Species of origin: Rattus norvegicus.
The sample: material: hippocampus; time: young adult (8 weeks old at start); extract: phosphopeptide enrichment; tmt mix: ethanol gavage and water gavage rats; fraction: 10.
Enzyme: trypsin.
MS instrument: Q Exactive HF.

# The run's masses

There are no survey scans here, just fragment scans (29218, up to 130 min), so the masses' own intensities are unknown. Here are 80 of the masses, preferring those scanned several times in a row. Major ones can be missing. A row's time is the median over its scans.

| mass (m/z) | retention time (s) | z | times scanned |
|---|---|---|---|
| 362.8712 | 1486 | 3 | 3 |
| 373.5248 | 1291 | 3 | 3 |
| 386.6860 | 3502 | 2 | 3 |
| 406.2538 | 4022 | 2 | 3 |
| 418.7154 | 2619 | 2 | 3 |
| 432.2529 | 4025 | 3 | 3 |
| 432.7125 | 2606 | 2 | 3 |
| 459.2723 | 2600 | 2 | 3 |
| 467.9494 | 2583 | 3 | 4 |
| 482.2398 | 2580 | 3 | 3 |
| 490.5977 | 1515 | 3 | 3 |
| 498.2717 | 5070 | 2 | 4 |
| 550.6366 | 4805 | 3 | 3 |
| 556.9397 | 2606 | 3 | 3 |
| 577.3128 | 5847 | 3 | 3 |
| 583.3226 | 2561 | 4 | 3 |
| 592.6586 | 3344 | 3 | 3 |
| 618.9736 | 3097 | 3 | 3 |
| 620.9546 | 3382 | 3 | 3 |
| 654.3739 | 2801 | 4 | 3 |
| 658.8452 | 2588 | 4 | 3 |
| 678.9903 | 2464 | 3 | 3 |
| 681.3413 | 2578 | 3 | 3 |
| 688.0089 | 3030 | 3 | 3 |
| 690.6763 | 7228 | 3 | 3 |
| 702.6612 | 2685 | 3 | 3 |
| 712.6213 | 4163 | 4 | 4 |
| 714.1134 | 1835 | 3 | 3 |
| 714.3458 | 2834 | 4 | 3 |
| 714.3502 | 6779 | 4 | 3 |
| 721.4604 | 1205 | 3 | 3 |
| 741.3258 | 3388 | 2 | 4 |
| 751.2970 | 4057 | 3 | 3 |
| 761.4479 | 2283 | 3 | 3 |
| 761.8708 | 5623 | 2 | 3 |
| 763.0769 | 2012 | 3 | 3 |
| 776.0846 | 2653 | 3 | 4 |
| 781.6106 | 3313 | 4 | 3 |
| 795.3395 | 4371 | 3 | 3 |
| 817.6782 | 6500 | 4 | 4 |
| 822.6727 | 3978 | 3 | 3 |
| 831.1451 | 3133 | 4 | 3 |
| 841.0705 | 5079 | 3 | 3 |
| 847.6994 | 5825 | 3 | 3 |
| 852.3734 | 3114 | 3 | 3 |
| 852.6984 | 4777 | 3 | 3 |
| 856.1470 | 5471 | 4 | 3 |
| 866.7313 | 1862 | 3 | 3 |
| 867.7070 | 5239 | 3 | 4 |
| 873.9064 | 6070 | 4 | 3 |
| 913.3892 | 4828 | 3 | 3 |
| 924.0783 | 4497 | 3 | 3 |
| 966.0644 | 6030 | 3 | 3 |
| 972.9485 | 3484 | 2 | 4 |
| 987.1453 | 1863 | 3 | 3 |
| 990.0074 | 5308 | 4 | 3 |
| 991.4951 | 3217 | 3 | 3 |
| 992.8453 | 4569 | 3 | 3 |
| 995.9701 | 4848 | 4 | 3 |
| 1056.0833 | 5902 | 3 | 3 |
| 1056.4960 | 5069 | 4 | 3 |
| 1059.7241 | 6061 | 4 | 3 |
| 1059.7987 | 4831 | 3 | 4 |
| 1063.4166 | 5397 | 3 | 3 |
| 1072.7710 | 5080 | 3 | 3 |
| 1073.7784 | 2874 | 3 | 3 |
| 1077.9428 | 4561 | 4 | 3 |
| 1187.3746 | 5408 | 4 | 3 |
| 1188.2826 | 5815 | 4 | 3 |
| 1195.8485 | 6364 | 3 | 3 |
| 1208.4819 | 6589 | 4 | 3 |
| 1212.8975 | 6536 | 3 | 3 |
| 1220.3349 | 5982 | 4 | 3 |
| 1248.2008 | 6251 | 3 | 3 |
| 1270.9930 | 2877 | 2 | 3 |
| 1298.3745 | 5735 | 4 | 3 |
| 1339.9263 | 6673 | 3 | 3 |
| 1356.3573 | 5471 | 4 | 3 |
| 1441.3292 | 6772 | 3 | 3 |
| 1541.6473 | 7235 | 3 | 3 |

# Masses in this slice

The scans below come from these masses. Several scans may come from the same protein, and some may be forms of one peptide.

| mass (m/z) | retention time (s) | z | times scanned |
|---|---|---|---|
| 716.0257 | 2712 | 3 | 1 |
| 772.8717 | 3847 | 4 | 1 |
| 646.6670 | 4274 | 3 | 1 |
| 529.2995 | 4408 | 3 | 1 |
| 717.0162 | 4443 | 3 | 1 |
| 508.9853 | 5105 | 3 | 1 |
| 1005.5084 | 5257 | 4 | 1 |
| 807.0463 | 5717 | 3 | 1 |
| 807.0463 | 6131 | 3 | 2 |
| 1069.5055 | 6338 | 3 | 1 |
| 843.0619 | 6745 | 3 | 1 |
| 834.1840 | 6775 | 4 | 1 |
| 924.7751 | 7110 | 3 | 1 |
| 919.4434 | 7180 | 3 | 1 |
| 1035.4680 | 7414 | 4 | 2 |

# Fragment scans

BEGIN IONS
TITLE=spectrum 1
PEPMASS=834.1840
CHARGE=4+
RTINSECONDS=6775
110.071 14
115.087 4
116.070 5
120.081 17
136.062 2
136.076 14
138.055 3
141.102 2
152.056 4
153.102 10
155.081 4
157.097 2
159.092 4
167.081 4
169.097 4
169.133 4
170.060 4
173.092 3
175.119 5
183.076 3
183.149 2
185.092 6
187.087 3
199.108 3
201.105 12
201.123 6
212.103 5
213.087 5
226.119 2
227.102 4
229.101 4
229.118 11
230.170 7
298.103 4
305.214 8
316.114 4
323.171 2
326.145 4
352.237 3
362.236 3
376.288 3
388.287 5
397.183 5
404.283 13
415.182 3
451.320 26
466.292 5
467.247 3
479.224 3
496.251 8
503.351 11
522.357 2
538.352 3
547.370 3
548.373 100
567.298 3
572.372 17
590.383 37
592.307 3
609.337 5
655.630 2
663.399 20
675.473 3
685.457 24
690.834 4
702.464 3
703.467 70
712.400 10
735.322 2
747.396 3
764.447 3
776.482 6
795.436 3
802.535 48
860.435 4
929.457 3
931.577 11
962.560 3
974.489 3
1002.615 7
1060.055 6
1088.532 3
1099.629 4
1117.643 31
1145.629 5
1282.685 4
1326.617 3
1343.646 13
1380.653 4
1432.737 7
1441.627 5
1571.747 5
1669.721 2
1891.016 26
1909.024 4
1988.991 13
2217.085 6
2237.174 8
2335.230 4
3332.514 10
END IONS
Suggested sequence: [+304.2071]-VVSIVEADPMPNNAVIHNS[+79.9663]WIDPK[+304.2071]
Match probability: 0.99
Identified fragments:
  110.071 imm(H)
  159.092 imm(W)
  185.092 DP-28 internal
  201.105 PM-28 internal
  201.123 SI internal
  212.103 PN internal
  213.087 DP internal
  229.101 PM internal
  229.118 VE internal
  298.103 EAD-18 internal
  305.214 cleaved tag
  316.114 EAD internal
  326.145 PNN internal
  376.288 a1
  397.183 PNNA internal
  404.283 b1
  415.182 VEAD internal
  451.320 y1
  496.251 PNNAV internal
  503.351 b2
  548.373 y2
  572.372 b3-18
  590.383 b3
  609.337 PNNAVI internal
  663.399 y3
  675.473 a4
  685.457 b4-18
  690.834 y8^2+
  703.467 b4
  776.482 y4
  802.535 b5
  931.577 b6
  962.560 y5
  1002.615 b7
  1060.055 y16-98^2+
  1099.629 b8-18
  1117.643 b8
  1145.629 y7-98
  1282.685 y8-98
  1380.653 y8
  1891.016 y14-98
  1988.991 y14
  2217.085 y16

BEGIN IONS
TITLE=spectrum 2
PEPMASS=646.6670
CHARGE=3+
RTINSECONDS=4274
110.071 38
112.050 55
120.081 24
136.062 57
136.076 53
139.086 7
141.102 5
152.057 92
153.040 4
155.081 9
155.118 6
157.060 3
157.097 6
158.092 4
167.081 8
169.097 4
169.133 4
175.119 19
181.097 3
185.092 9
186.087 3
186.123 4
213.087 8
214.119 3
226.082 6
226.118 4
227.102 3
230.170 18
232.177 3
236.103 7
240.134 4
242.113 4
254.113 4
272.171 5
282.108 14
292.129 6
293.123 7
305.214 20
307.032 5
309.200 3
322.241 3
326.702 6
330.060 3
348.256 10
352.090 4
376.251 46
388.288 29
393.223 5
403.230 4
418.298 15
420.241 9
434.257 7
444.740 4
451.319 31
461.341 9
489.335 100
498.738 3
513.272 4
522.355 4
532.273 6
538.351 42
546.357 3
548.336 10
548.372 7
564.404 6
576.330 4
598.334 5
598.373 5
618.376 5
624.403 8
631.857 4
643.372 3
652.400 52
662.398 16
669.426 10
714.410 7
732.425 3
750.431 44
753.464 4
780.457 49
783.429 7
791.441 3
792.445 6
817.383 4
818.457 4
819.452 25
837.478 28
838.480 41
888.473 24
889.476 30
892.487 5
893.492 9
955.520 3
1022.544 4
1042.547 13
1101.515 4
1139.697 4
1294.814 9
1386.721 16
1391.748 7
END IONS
Suggested sequence: [+304.2071]-AIYQGPSS[+79.9663]PDK[+304.2071]S
Match probability: 0.90
Alternative assignments: [+304.2071]-AIYQGPS[+79.9663]SPDK[+304.2071]S (0.05)
Positional isomers that this scan does not fully resolve.
Identified fragments, assuming the first:
  136.076 imm(Y)
  242.113 GPS internal
  305.214 cleaved tag
  348.256 a1
  352.090 PSS[+79.9663] internal
  376.251 b1
  461.341 a2
  489.335 b2
  538.351 y2
  624.403 a3
  652.400 b3
  732.425 y4-18
  750.431 y4
  780.457 b4
  819.452 y5-98
  837.478 b5
  1101.515 y7

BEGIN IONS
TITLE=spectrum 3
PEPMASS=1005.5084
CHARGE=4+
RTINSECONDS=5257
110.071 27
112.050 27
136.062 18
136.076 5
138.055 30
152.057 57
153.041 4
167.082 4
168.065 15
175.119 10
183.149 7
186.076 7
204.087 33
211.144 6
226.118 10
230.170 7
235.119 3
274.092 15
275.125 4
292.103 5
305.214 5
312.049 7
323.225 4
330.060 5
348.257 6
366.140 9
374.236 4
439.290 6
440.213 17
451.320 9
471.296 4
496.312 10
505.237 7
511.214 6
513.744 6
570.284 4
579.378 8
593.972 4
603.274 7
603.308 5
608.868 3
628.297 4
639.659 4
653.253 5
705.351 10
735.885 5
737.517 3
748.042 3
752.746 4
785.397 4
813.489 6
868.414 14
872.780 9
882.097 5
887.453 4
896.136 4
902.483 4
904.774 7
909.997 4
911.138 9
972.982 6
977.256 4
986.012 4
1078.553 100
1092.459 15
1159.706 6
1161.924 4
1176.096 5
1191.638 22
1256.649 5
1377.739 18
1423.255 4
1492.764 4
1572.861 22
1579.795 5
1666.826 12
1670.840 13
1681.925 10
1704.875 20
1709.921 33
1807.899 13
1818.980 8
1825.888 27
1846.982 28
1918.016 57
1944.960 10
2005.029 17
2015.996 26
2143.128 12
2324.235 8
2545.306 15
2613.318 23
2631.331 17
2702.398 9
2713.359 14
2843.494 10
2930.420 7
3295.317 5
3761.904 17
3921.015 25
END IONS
Suggested sequence: [+304.2071]-K[+304.2071]AS[+79.9663]NPAGSGPNHHAPQLSSDSVLPLYSLGSGER
Match probability: 0.99
Identified fragments:
  110.071 imm(H)
  136.076 imm(Y)
  175.119 y1
  226.118 PAG internal
  305.214 cleaved tag
  439.290 b3-98^2+
  496.312 b4-98^2+
  505.237 y5
  608.868 b7-98^2+
  628.297 PQLSSD internal
  705.351 y7
  737.517 b1
  868.414 y8
  1078.553 y10
  1159.706 b6-98
  1191.638 y11
  1377.739 y13
  1492.764 y14
  1579.795 y15
  1666.826 y16
  2005.029 y19
  2631.331 b21-98
  2843.494 b23-98
  2930.420 y29

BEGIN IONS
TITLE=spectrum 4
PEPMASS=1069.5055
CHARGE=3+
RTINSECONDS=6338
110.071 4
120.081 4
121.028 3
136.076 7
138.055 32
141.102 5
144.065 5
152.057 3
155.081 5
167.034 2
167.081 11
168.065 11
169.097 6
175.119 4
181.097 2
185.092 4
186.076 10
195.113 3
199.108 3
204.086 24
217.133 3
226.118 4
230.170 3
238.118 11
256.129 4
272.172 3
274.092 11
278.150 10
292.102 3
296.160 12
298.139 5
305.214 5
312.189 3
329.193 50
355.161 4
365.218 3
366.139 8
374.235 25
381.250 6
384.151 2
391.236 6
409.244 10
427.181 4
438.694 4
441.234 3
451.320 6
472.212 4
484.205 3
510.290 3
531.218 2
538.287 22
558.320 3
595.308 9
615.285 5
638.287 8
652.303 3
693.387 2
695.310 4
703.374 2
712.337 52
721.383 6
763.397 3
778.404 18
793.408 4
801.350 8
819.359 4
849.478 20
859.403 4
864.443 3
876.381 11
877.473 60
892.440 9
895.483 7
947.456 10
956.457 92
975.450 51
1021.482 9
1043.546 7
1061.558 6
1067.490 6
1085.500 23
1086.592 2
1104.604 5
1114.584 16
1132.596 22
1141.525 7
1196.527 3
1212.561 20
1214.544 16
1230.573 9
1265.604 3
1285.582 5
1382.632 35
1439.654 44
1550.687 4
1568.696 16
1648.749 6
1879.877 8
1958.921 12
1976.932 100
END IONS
Suggested sequence: [+304.2071]-S[+79.9663]PSYGVPSAPPTLEGPAEEPFPGGGDGPR
Match probability: 0.99
Identified fragments:
  120.081 imm(F)
  136.076 imm(Y)
  141.102 AP-28 internal
  155.081 GP internal
  167.081 PS-18 internal
  169.097 AP internal
  175.119 y1
  181.097 PT-18 internal
  185.092 PS internal
  195.113 PP internal
  199.108 PT internal
  226.118 GPA internal
  238.118 PSA-18 internal
  256.129 PSA internal
  272.172 y2
  278.150 PPT-18 internal
  296.160 PPT internal
  298.139 PAE internal
  305.214 cleaved tag
  312.189 PTL internal
  329.193 y3
  355.161 EGPA internal
  384.151 PGGGD internal
  409.244 PPTL internal
  427.181 PAEE internal
  441.234 PTLE internal
  472.212 b1
  538.287 PPTLE internal
  558.320 b3-98
  595.308 PPTLEG internal
  615.285 y7
  638.287 b3-18
  695.310 y8-17
  712.337 y8
  721.383 b4-98
  778.404 b5-98
  801.350 b4-18
  819.359 b4
  859.403 y9
  876.381 b5
  877.473 b6-98
  947.456 a6
  956.457 y10
  975.450 b6
  1061.558 b8-98
  1067.490 y11-18
  1085.500 y11
  1132.596 b9-98
  1141.525 b8-18
  1196.527 y12-18
  1212.561 b9-18
  1214.544 y12
  1230.573 b9
  1285.582 y13
  1382.632 y14
  1439.654 y15
  1550.687 y16-18
  1568.696 y16
  1879.877 y19
  1958.921 y20-18
  1976.932 y20

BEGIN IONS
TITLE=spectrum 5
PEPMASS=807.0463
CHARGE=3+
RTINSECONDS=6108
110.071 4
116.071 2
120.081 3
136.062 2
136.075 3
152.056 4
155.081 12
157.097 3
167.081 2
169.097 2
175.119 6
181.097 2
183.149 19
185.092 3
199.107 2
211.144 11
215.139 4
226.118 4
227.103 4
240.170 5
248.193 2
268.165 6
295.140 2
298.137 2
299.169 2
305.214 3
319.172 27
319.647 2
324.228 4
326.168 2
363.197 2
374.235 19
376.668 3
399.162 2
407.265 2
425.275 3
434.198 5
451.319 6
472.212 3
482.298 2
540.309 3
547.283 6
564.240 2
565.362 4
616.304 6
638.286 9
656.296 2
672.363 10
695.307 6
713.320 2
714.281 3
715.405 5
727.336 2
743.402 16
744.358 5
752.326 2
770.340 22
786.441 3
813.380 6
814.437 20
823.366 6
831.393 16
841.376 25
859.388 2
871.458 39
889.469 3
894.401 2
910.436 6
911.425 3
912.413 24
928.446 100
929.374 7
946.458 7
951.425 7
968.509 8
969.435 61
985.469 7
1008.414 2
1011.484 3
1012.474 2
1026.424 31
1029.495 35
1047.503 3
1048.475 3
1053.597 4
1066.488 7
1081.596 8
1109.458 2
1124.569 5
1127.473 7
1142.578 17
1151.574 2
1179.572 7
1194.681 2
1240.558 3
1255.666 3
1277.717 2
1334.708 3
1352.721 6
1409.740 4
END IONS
Suggested sequence: [+304.2071]-S[+79.9663]PSGGAAGPLLTPSQS[+79.9663]LDGSR
Match probability: 0.99
Identified fragments:
  155.081 GP internal
  157.097 PS-28 internal
  167.081 PS-18 internal
  175.119 y1
  181.097 TP-18 internal
  183.149 PL-28 internal
  185.092 PS internal
  199.107 TP internal
  211.144 PL internal
  215.139 LT internal
  226.118 AGP internal
  268.165 GPL internal
  305.214 cleaved tag
  319.172 y3
  324.228 PLL internal
  425.275 PLLT internal
  434.198 y4
  472.212 b1
  547.283 y5
  564.240 y10^2+
  616.304 y6-98
  638.286 b3-18
  656.296 b3
  672.363 b5-98
  695.307 b4-18
  713.320 b4
  714.281 y6
  743.402 b6-98
  744.358 y7-98
  752.326 b5-18
  770.340 b5
  813.380 a6
  814.437 b7-98
  823.366 b6-18
  831.393 y8-98
  841.376 b6
  871.458 b8-98
  894.401 b7-18
  912.413 b7
  928.446 y9-98
  929.374 y8
  951.425 b8-18
  968.509 b9-98
  969.435 b8
  1008.414 y9-18
  1026.424 y9
  1029.495 y10-98
  1048.475 b9-18
  1066.488 b9
  1081.596 b10-98
  1109.458 y10-18
  1127.473 y10
  1142.578 y11-98
  1151.574 a10
  1179.572 b10
  1194.681 b11-98
  1240.558 y11
  1255.666 y12-98
  1352.721 y13-98
  1409.740 y14-98

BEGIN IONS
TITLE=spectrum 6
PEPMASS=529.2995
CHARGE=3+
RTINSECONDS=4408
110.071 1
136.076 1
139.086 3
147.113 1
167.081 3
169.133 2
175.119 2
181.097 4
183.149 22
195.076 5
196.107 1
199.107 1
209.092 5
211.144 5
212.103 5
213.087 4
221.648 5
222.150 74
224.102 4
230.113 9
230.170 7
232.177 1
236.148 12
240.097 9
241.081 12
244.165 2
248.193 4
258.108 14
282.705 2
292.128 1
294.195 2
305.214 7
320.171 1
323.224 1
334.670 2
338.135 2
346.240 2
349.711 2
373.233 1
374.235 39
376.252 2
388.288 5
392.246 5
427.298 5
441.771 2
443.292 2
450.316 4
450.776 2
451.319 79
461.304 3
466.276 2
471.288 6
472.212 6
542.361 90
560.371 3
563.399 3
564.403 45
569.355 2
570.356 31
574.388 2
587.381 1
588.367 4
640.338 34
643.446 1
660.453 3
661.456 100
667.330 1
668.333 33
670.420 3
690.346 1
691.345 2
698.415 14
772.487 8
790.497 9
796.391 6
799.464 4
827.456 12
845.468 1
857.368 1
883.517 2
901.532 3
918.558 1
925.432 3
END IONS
Suggested sequence: [+304.2071]-S[+79.9663]PVQEPLK[+304.2071]
Match probability: 0.99
Identified fragments:
  183.149 PL-28 internal
  211.144 PL internal
  230.113 QE-28 internal
  240.097 QE-18 internal
  258.108 QE internal
  282.705 y2^2+
  305.214 cleaved tag
  450.776 y5-18^2+
  451.319 y1
  471.288 b2-98
  472.212 b1
  564.403 y2
  570.356 b3-98
  640.338 a3
  643.446 y3-18
  661.456 y3
  668.333 b3
  698.415 b4-98
  772.487 y4-18
  790.497 y4
  796.391 b4
  827.456 b5-98
  901.532 y5-17
  918.558 y5
  925.432 b5

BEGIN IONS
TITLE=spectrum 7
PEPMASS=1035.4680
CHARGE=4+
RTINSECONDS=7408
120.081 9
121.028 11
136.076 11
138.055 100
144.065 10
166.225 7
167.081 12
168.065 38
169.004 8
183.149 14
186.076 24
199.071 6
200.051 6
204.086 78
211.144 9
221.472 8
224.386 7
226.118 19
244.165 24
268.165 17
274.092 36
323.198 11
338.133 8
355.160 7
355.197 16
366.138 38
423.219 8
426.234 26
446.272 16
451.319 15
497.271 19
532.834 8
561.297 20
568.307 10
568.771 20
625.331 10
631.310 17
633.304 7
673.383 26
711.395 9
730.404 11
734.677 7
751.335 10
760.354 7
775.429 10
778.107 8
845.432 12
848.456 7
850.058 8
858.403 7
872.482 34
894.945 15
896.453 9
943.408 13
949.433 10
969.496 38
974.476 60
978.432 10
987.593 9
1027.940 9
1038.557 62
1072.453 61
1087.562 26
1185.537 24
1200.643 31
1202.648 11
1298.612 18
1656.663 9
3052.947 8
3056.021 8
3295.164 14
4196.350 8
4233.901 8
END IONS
Suggested sequence: [+304.2071]-EGS[+79.9663]LGDELLPLGYAEPEPQEGAS[+79.9663]AGAPS[+79.9663]PTLDLASR
Match probability: 0.70
Alternative assignments: [+304.2071]-EGS[+79.9663]LGDELLPLGY[+79.9663]AEPEPQEGASAGAPS[+79.9663]PTLDLASR (0.15)
Positional isomers that this scan does not fully resolve.
Identified fragments, assuming the first:
  136.076 imm(Y)
  226.118 GAP internal
  268.165 PLG internal
  355.160 EPQ internal
  446.272 y4
  561.297 y5
  568.771 y10^2+
  631.310 PLGYAE internal
  673.383 b4-98
  730.404 b5-98
  775.429 y7
  845.432 b6-98
  872.482 y8
  943.408 b6
  974.476 b7-98
  1038.557 y10-98
  1072.453 b7
  1087.562 b8-98
  1185.537 b8
  1200.643 b9-98
  1298.612 b9

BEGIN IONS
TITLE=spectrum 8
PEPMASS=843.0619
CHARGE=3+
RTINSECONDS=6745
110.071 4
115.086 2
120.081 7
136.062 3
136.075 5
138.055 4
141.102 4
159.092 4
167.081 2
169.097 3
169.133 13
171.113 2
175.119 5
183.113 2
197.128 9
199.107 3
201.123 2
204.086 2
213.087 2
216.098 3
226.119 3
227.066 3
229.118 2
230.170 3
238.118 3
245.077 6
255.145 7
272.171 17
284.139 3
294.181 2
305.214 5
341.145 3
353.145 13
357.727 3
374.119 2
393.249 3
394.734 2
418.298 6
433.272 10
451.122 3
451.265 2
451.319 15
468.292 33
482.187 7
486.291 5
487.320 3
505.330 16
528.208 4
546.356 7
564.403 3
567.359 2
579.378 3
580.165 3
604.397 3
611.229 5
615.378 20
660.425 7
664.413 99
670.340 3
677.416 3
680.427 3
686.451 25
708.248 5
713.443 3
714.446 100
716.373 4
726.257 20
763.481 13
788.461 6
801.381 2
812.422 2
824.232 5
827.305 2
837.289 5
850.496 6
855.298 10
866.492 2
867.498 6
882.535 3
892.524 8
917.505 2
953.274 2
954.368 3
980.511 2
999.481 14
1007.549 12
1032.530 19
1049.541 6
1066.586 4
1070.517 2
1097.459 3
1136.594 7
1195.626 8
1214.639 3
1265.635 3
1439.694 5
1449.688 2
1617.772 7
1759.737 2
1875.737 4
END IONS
Suggested sequence: [+304.2071]-QLS[+79.9663]VPAS[+79.9663]DEEDEVPVPVPR
Match probability: 0.99
Identified fragments:
  141.102 PA-28 internal
  169.097 PA internal
  169.133 VP-28 internal
  175.119 y1
  197.128 VP internal
  201.123 EV-28 internal
  227.066 DE-18 internal
  229.118 EV internal
  245.077 DE internal
  255.145 y2-17
  272.171 y2
  294.181 PVP internal
  305.214 cleaved tag
  374.119 DEE internal
  393.249 VPVP internal
  433.272 b1
  451.122 PAS[+79.9663]D internal
  451.265 y4-17
  468.292 y4
  546.356 b2
  567.359 y5
  580.165 PAS[+79.9663]DE internal
  615.378 b3-98
  664.413 y6
  714.446 b4-98
  763.481 y7
  812.422 b4
  882.535 b6-98
  892.524 y8
  980.511 b6
  1007.549 y9
  1049.541 b7-98
  1136.594 y10
  1265.635 y11
  1449.688 y13-98
  1617.772 y15-98

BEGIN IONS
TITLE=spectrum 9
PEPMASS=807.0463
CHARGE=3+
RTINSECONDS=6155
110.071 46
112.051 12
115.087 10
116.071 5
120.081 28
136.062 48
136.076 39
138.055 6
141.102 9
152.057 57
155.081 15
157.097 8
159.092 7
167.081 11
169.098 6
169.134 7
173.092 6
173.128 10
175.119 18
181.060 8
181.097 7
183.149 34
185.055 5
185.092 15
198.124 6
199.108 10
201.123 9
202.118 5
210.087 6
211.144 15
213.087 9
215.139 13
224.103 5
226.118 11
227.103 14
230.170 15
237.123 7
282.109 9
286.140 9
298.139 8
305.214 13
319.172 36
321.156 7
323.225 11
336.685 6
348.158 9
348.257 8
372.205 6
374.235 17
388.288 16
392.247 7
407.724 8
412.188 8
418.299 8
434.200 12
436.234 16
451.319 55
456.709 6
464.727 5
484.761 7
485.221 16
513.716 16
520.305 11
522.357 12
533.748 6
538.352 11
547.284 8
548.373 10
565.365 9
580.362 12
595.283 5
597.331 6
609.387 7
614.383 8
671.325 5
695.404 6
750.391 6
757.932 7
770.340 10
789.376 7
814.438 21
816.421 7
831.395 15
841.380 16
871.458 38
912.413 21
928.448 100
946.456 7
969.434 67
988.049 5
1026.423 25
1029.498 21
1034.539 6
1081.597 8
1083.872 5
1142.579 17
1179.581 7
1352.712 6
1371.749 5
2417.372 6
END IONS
Suggested sequence: [+304.2071]-SPS[+79.9663]GGAAGPLLTPSQS[+79.9663]LDGSR
Match probability: 0.45
Alternative assignments: [+304.2071]-S[+79.9663]PSGGAAGPLLTPSQS[+79.9663]LDGSR (0.25); [+304.2071]-SPS[+79.9663]GGAAGPLLTPS[+79.9663]QSLDGSR (0.20); [+304.2071]-S[+79.9663]PSGGAAGPLLTPS[+79.9663]QSLDGSR (0.10)
Positional isomers that this scan does not fully resolve.
Identified fragments, assuming the first:
  175.119 y1
  226.118 AGP internal
  286.140 TPS internal
  305.214 cleaved tag
  319.172 y3
  392.247 b1
  434.200 y4
  464.727 y9-98^2+
  513.716 y9^2+
  547.284 y5
  770.340 b5
  814.438 b7-98
  831.395 y8-98
  841.380 b6
  871.458 b8-98
  912.413 b7
  928.448 y9-98
  969.434 b8
  1026.423 y9
  1029.498 y10-98
  1081.597 b10-98
  1142.579 y11-98
  1179.581 b10
  1352.712 y13-98

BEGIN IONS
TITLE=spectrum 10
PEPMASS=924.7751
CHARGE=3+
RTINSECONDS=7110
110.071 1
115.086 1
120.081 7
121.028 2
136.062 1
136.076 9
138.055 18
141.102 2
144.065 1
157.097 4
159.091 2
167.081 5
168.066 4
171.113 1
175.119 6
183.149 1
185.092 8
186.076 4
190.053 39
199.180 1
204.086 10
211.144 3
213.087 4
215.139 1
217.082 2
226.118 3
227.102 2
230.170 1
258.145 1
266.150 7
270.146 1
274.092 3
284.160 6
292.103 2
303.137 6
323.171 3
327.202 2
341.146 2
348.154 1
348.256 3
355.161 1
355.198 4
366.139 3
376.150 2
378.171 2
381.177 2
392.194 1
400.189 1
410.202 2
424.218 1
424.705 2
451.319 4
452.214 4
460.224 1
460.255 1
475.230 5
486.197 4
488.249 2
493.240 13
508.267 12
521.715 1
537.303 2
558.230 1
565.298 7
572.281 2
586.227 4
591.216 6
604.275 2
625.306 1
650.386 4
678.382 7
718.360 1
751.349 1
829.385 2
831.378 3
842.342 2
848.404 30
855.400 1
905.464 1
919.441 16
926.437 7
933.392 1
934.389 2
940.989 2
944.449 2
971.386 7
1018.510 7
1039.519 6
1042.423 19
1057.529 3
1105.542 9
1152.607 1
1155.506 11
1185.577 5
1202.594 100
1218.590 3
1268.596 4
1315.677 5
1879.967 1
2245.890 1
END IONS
Suggested sequence: [+42.0106]-M[+15.9949]IPPAGST[+79.9663]PPGEALIPSVAPQDFWR
Match probability: 0.65
Alternative assignments: [+42.0106]-M[+15.9949]IPPAGS[+79.9663]TPPGEALIPSVAPQDFWR (0.30)
Positional isomers that this scan does not fully resolve.
Identified fragments, assuming the first:
  120.081 imm(F)
  157.097 PS-28 internal
  159.091 imm(W)
  167.081 PS-18 internal
  171.113 VA internal
  175.119 y1
  183.149 IP-28 internal
  185.092 PS internal
  190.053 b1
  211.144 IP internal
  226.118 PQ internal
  258.145 SVA internal
  266.150 PPA internal
  284.160 PSV internal
  303.137 b2
  323.171 PPAG internal
  341.146 PQD internal
  355.161 PGEA internal
  355.198 PSVA internal
  381.177 PPGE internal
  400.189 b3
  410.202 PPAGS internal
  424.705 y6^2+
  452.214 PPGEA internal
  460.224 y7^2+
  508.267 y3
  565.298 PPGEAL internal
  591.216 PPAGST[+79.9663] internal
  625.306 b6
  751.349 y5
  831.378 y6-17
  848.404 y6
  919.441 y7
  1018.510 y8
  1105.542 y9
  1185.577 y10-17
  1202.594 y10
  1315.677 y11
  1879.967 y17

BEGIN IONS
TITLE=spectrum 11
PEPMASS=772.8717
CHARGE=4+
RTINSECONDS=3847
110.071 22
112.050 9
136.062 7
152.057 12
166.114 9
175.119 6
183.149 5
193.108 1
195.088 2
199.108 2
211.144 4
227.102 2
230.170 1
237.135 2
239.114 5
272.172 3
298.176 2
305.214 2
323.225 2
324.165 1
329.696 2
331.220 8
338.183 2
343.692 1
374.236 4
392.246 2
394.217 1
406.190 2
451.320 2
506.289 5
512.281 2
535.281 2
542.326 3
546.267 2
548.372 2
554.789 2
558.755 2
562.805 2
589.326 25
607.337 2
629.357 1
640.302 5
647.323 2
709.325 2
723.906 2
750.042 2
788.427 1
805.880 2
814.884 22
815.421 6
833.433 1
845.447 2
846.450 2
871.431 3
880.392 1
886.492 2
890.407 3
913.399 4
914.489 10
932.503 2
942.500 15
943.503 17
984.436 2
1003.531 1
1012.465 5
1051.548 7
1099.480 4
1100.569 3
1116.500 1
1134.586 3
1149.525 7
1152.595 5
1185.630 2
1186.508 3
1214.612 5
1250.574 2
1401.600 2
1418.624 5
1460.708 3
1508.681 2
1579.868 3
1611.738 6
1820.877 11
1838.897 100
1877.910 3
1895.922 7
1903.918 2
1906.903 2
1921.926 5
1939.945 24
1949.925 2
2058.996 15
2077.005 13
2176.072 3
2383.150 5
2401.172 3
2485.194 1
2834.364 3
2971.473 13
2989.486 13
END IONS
Suggested sequence: [+304.2071]-SNT[+79.9663]PEVHTPLPISQSPENESNDRR
Match probability: 0.99
Identified fragments:
  110.071 imm(H)
  166.114 y2^2+
  175.119 y1
  183.149 PL-28 internal
  199.108 TP internal
  211.144 PL internal
  227.102 PE internal
  237.135 VH internal
  239.114 HT internal
  298.176 PIS internal
  305.214 cleaved tag
  324.165 y5^2+
  331.220 y2
  338.183 VHT internal
  392.246 b1
  506.289 b2
  558.755 y9^2+
  589.326 b3-98
  647.323 y5
  805.880 y14-18^2+
  814.884 y14^2+
  815.421 b5-98
  871.431 y15^2+
  890.407 y7
  913.399 b5
  914.489 b6-98
  1012.465 b6
  1051.548 b7-98
  1099.480 y9-17
  1116.500 y9
  1149.525 b7
  1152.595 b8-98
  1186.508 y10-17
  1250.574 b8
  1401.600 y12-17
  1418.624 y12
  1460.708 b10
  1611.738 y14-17
  1820.877 y16-18
  1838.897 y16
  1921.926 y17-18
  1939.945 y17
  2058.996 y18-18
  2077.005 y18
  2176.072 y19
  2485.194 y22-98

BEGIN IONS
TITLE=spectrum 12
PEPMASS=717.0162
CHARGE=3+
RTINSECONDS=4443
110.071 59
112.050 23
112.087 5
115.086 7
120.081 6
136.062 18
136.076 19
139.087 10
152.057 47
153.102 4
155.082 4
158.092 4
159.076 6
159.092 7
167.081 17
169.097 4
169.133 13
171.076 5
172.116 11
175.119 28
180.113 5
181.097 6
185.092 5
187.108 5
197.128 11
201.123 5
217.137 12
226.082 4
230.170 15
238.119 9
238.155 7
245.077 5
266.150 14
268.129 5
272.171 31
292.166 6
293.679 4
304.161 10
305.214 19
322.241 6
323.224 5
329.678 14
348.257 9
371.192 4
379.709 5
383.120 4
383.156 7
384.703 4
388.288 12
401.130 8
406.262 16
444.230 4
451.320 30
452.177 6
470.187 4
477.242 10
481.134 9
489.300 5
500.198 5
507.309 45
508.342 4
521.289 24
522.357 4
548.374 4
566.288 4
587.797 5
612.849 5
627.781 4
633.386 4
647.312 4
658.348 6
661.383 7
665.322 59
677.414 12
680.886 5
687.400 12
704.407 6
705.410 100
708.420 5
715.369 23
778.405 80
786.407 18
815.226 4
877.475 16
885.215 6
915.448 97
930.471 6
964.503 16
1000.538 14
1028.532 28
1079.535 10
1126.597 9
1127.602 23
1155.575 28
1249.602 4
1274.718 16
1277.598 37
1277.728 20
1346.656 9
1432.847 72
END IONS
Suggested sequence: [+304.2071]-TTPTPS[+79.9663]TN[+0.9840]SVLSTSTNR
Match probability: 0.90
Identified fragments:
  112.087 imm(R-17)
  158.092 y1-17
  175.119 y1
  305.214 cleaved tag
  406.262 b1
  477.242 y4
  481.134 PS[+79.9663]TN[+0.9840] internal
  489.300 b2-18
  507.309 b2
  647.312 y6-18
  665.322 y6
  677.414 a4
  687.400 b4-18
  705.410 b4
  778.405 y7
  877.475 y8
  964.503 y9
  1079.535 y10
  1249.602 y12-98
  1346.656 y13-98

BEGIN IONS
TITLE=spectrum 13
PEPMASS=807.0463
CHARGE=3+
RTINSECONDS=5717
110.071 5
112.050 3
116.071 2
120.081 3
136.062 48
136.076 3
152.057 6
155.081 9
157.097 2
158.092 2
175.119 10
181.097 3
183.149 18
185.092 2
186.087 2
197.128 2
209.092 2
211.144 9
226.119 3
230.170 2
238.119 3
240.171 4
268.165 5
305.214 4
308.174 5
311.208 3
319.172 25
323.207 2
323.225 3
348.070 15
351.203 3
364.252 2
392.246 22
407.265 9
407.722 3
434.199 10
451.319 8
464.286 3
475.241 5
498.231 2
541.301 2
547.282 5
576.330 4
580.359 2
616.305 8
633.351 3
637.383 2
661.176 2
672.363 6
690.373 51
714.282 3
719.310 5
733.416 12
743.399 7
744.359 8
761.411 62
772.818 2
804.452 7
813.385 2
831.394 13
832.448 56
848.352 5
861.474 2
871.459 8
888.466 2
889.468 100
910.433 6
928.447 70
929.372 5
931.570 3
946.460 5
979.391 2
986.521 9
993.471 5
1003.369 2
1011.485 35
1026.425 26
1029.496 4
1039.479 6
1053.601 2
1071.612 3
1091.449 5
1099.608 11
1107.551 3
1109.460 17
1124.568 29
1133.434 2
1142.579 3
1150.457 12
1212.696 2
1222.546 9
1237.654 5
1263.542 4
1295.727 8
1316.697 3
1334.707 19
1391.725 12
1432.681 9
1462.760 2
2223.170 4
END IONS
Same precursor as scan 5, but 7 min earlier. A modification may sit on another residue here, which would move the fragments between the two sites. The peaks in common include scan 5's y1, y3, y4, y5, y6, y8 and y9.
Suggested sequence: [+304.2071]-SPSGGAAGPLLT[+79.9663]PSQS[+79.9663]LDGSR
Match probability: 0.99
Identified fragments:
  155.081 GP internal
  157.097 PS-28 internal
  158.092 y1-17
  175.119 y1
  183.149 PL-28 internal
  185.092 PS internal
  186.087 GGA internal
  209.092 y4-17^2+
  211.144 PL internal
  226.119 AGP internal
  268.165 GPL internal
  305.214 cleaved tag
  319.172 y3
  364.252 a1
  392.246 b1
  434.199 y4
  547.282 y5
  576.330 b3
  616.305 y6-98
  633.351 b4
  672.363 b5-18
  690.373 b5
  714.282 y6
  733.416 a6
  743.399 b6-18
  744.359 y7-98
  761.411 b6
  804.452 a7
  831.394 y8-98
  832.448 b7
  861.474 a8
  871.459 b8-18
  889.468 b8
  928.447 y9-98
  929.372 y8
  986.521 b9
  1026.425 y9
  1071.612 a10
  1099.608 b10
  1109.460 y10-98
  1212.696 b11
  1222.546 y11-98
  1295.727 b12-98
  1432.681 y13-98

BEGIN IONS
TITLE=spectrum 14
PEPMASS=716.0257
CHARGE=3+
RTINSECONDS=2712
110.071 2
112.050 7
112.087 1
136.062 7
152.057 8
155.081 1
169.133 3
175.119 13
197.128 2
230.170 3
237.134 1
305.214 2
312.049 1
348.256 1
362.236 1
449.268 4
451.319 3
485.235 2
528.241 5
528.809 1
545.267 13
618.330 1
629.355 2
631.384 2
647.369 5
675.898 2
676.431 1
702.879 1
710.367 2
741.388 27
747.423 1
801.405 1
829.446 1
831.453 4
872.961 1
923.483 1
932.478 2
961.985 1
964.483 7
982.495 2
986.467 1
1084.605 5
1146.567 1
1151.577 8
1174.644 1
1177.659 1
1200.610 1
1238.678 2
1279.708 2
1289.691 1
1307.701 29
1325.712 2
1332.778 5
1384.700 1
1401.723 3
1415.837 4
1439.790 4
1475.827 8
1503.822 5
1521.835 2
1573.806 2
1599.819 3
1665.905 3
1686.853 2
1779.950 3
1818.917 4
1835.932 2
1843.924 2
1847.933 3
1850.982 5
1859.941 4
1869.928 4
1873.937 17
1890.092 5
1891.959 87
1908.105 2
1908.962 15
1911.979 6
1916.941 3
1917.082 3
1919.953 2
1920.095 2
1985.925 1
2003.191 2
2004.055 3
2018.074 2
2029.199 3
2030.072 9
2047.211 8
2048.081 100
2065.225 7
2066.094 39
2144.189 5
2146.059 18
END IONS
Suggested sequence: [+304.2071]-GSPTPSPRPGS[+79.9663]PVPGSER
Match probability: 0.98
Identified fragments:
  112.087 imm(R-17)
  175.119 y1
  305.214 cleaved tag
  362.236 b1
  449.268 b2
  528.241 y5-17
  545.267 y5
  629.355 b4-18
  647.369 b4
  702.879 b12-98^2+
  741.388 y7
  801.405 b13^2+
  829.446 b15-98^2+
  831.453 b6
  872.961 b16-98^2+
  964.483 y10-98
  1084.605 b8
  1238.678 b10
  1307.701 b11-98
  1401.723 y14-98
  1503.822 b13-98
  1599.819 y16-98
  1686.853 y17-98
  2146.059 prec

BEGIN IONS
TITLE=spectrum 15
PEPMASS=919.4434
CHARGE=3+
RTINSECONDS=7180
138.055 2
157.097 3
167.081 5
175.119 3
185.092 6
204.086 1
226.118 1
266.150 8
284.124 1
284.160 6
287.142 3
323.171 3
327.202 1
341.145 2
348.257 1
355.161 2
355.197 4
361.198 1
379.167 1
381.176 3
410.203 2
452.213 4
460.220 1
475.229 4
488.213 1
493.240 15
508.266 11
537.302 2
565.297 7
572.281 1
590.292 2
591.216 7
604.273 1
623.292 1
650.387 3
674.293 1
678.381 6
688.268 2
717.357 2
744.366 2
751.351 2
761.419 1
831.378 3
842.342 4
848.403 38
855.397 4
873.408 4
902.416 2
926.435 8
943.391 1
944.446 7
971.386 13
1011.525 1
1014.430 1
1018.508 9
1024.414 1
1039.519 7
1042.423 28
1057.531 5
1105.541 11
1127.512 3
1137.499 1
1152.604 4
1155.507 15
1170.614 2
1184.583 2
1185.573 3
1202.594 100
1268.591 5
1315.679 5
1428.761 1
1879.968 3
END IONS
Suggested sequence: [+42.0106]-MIPPAGST[+79.9663]PPGEALIPSVAPQDFWR
Match probability: 0.70
Alternative assignments: [+42.0106]-MIPPAGS[+79.9663]TPPGEALIPSVAPQDFWR (0.30)
Positional isomers that this scan does not fully resolve.
Identified fragments, assuming the first:
  157.097 PS-28 internal
  167.081 PS-18 internal
  175.119 y1
  185.092 PS internal
  226.118 PQ internal
  266.150 PPA internal
  284.124 PGE internal
  284.160 PSV internal
  287.142 b2
  323.171 PPAG internal
  341.145 PQD internal
  355.161 PGEA internal
  355.197 PSVA internal
  361.198 y2
  381.176 PPGE internal
  410.203 PPAGS internal
  452.213 PPGEA internal
  460.220 y7^2+
  488.213 PQDF internal
  508.266 y3
  565.297 PPGEAL internal
  591.216 PPAGST[+79.9663] internal
  623.292 y4
  674.293 PQDFW internal
  751.351 y5
  831.378 y6-17
  848.403 y6
  902.416 y7-17
  1018.508 y8
  1105.541 y9
  1184.583 y10-18
  1185.573 y10-17
  1202.594 y10
  1315.679 y11
  1428.761 y12
  1879.968 y17

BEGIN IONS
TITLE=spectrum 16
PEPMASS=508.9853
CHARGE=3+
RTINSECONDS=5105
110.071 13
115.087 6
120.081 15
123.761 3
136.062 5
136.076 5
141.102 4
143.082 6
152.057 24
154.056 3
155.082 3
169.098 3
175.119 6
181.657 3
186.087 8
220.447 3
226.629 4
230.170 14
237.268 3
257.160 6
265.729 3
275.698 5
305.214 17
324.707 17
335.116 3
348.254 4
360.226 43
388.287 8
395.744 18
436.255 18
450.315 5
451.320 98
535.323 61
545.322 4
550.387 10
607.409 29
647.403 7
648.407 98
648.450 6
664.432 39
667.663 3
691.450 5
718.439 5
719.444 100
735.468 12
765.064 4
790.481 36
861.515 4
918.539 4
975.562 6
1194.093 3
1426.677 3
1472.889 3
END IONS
Suggested sequence: [+304.2071]-MVLAAAGGVK[+304.2071]
Match probability: 0.99
Identified fragments:
  115.087 AA-28 internal
  143.082 AA internal
  186.087 AGG internal
  275.698 y2^2+
  305.214 cleaved tag
  436.255 b1
  451.320 y1
  535.323 b2
  550.387 y2
  607.409 y3
  647.403 y4-17
  648.407 b3
  664.432 y4
  691.450 a4
  718.439 y5-17
  719.444 b4
  735.468 y5
  790.481 b5
  861.515 b6
  918.539 b7
  975.562 b8

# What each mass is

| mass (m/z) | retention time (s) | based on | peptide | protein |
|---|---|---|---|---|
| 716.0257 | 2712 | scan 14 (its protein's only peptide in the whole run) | [+304.2071]-GSPTPSPRPGS[+79.9663]PVPGSER | Gas2l1 (rests on one peptide) |
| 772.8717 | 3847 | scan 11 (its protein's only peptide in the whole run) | [+304.2071]-SNT[+79.9663]PEVHTPLPISQSPENESNDRR | Kmt2a (rests on one peptide) |
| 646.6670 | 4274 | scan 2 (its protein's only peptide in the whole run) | [+304.2071]-AIYQGPSS[+79.9663]PDK[+304.2071]S (site uncertain) | Comt (rests on one peptide) |
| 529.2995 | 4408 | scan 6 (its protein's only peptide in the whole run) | [+304.2071]-S[+79.9663]PVQEPLK[+304.2071] | Mapk8ip2 (rests on one peptide) |
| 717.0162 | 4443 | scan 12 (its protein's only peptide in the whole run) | [+304.2071]-TTPTPS[+79.9663]TN[+0.9840]SVLSTSTNR | Mark2 (rests on one peptide) |
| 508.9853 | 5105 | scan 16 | [+304.2071]-MVLAAAGGVK[+304.2071] | Uqcrc1 |
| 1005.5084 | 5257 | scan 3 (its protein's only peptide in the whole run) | [+304.2071]-K[+304.2071]AS[+79.9663]NPAGSGPNHHAPQLSSDSVLPLYSLGSGER | Adcy8 (rests on one peptide) |
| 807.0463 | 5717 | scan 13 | [+304.2071]-SPSGGAAGPLLT[+79.9663]PSQS[+79.9663]LDGSR | Kctd12 |
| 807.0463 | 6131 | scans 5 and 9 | [+304.2071]-S[+79.9663]PSGGAAGPLLTPSQS[+79.9663]LDGSR | Kctd12 |
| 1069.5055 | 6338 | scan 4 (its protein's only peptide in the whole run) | [+304.2071]-S[+79.9663]PSYGVPSAPPTLEGPAEEPFPGGGDGPR | Slc25a46 (rests on one peptide) |
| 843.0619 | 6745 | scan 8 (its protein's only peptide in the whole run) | [+304.2071]-QLS[+79.9663]VPAS[+79.9663]DEEDEVPVPVPR | Abcf1 (rests on one peptide) |
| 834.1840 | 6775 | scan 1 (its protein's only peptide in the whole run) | [+304.2071]-VVSIVEADPMPNNAVIHNS[+79.9663]WIDPK[+304.2071] | Gpr22 (rests on one peptide) |
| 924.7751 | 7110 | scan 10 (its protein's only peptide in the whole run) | [+42.0106]-M[+15.9949]IPPAGST[+79.9663]PPGEALIPSVAPQDFWR (site uncertain) | Slc45a1 (rests on one peptide) |
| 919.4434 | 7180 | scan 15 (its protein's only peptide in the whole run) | [+42.0106]-MIPPAGST[+79.9663]PPGEALIPSVAPQDFWR (site uncertain) | Slc45a1 (rests on one peptide) |
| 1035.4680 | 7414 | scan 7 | [+304.2071]-EGS[+79.9663]LGDELLPLGYAEPEPQEGAS[+79.9663]AGAPS[+79.9663]PTLDLASR (site uncertain) | Kctd12 |

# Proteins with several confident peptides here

- Scans 5, 7, 9 and 13: 2 peptides of Potassium channel tetramerization domain containing 12 (Kctd12, A0A8I5Y7I2). These scans cover residues 151-207 of its 327 residues.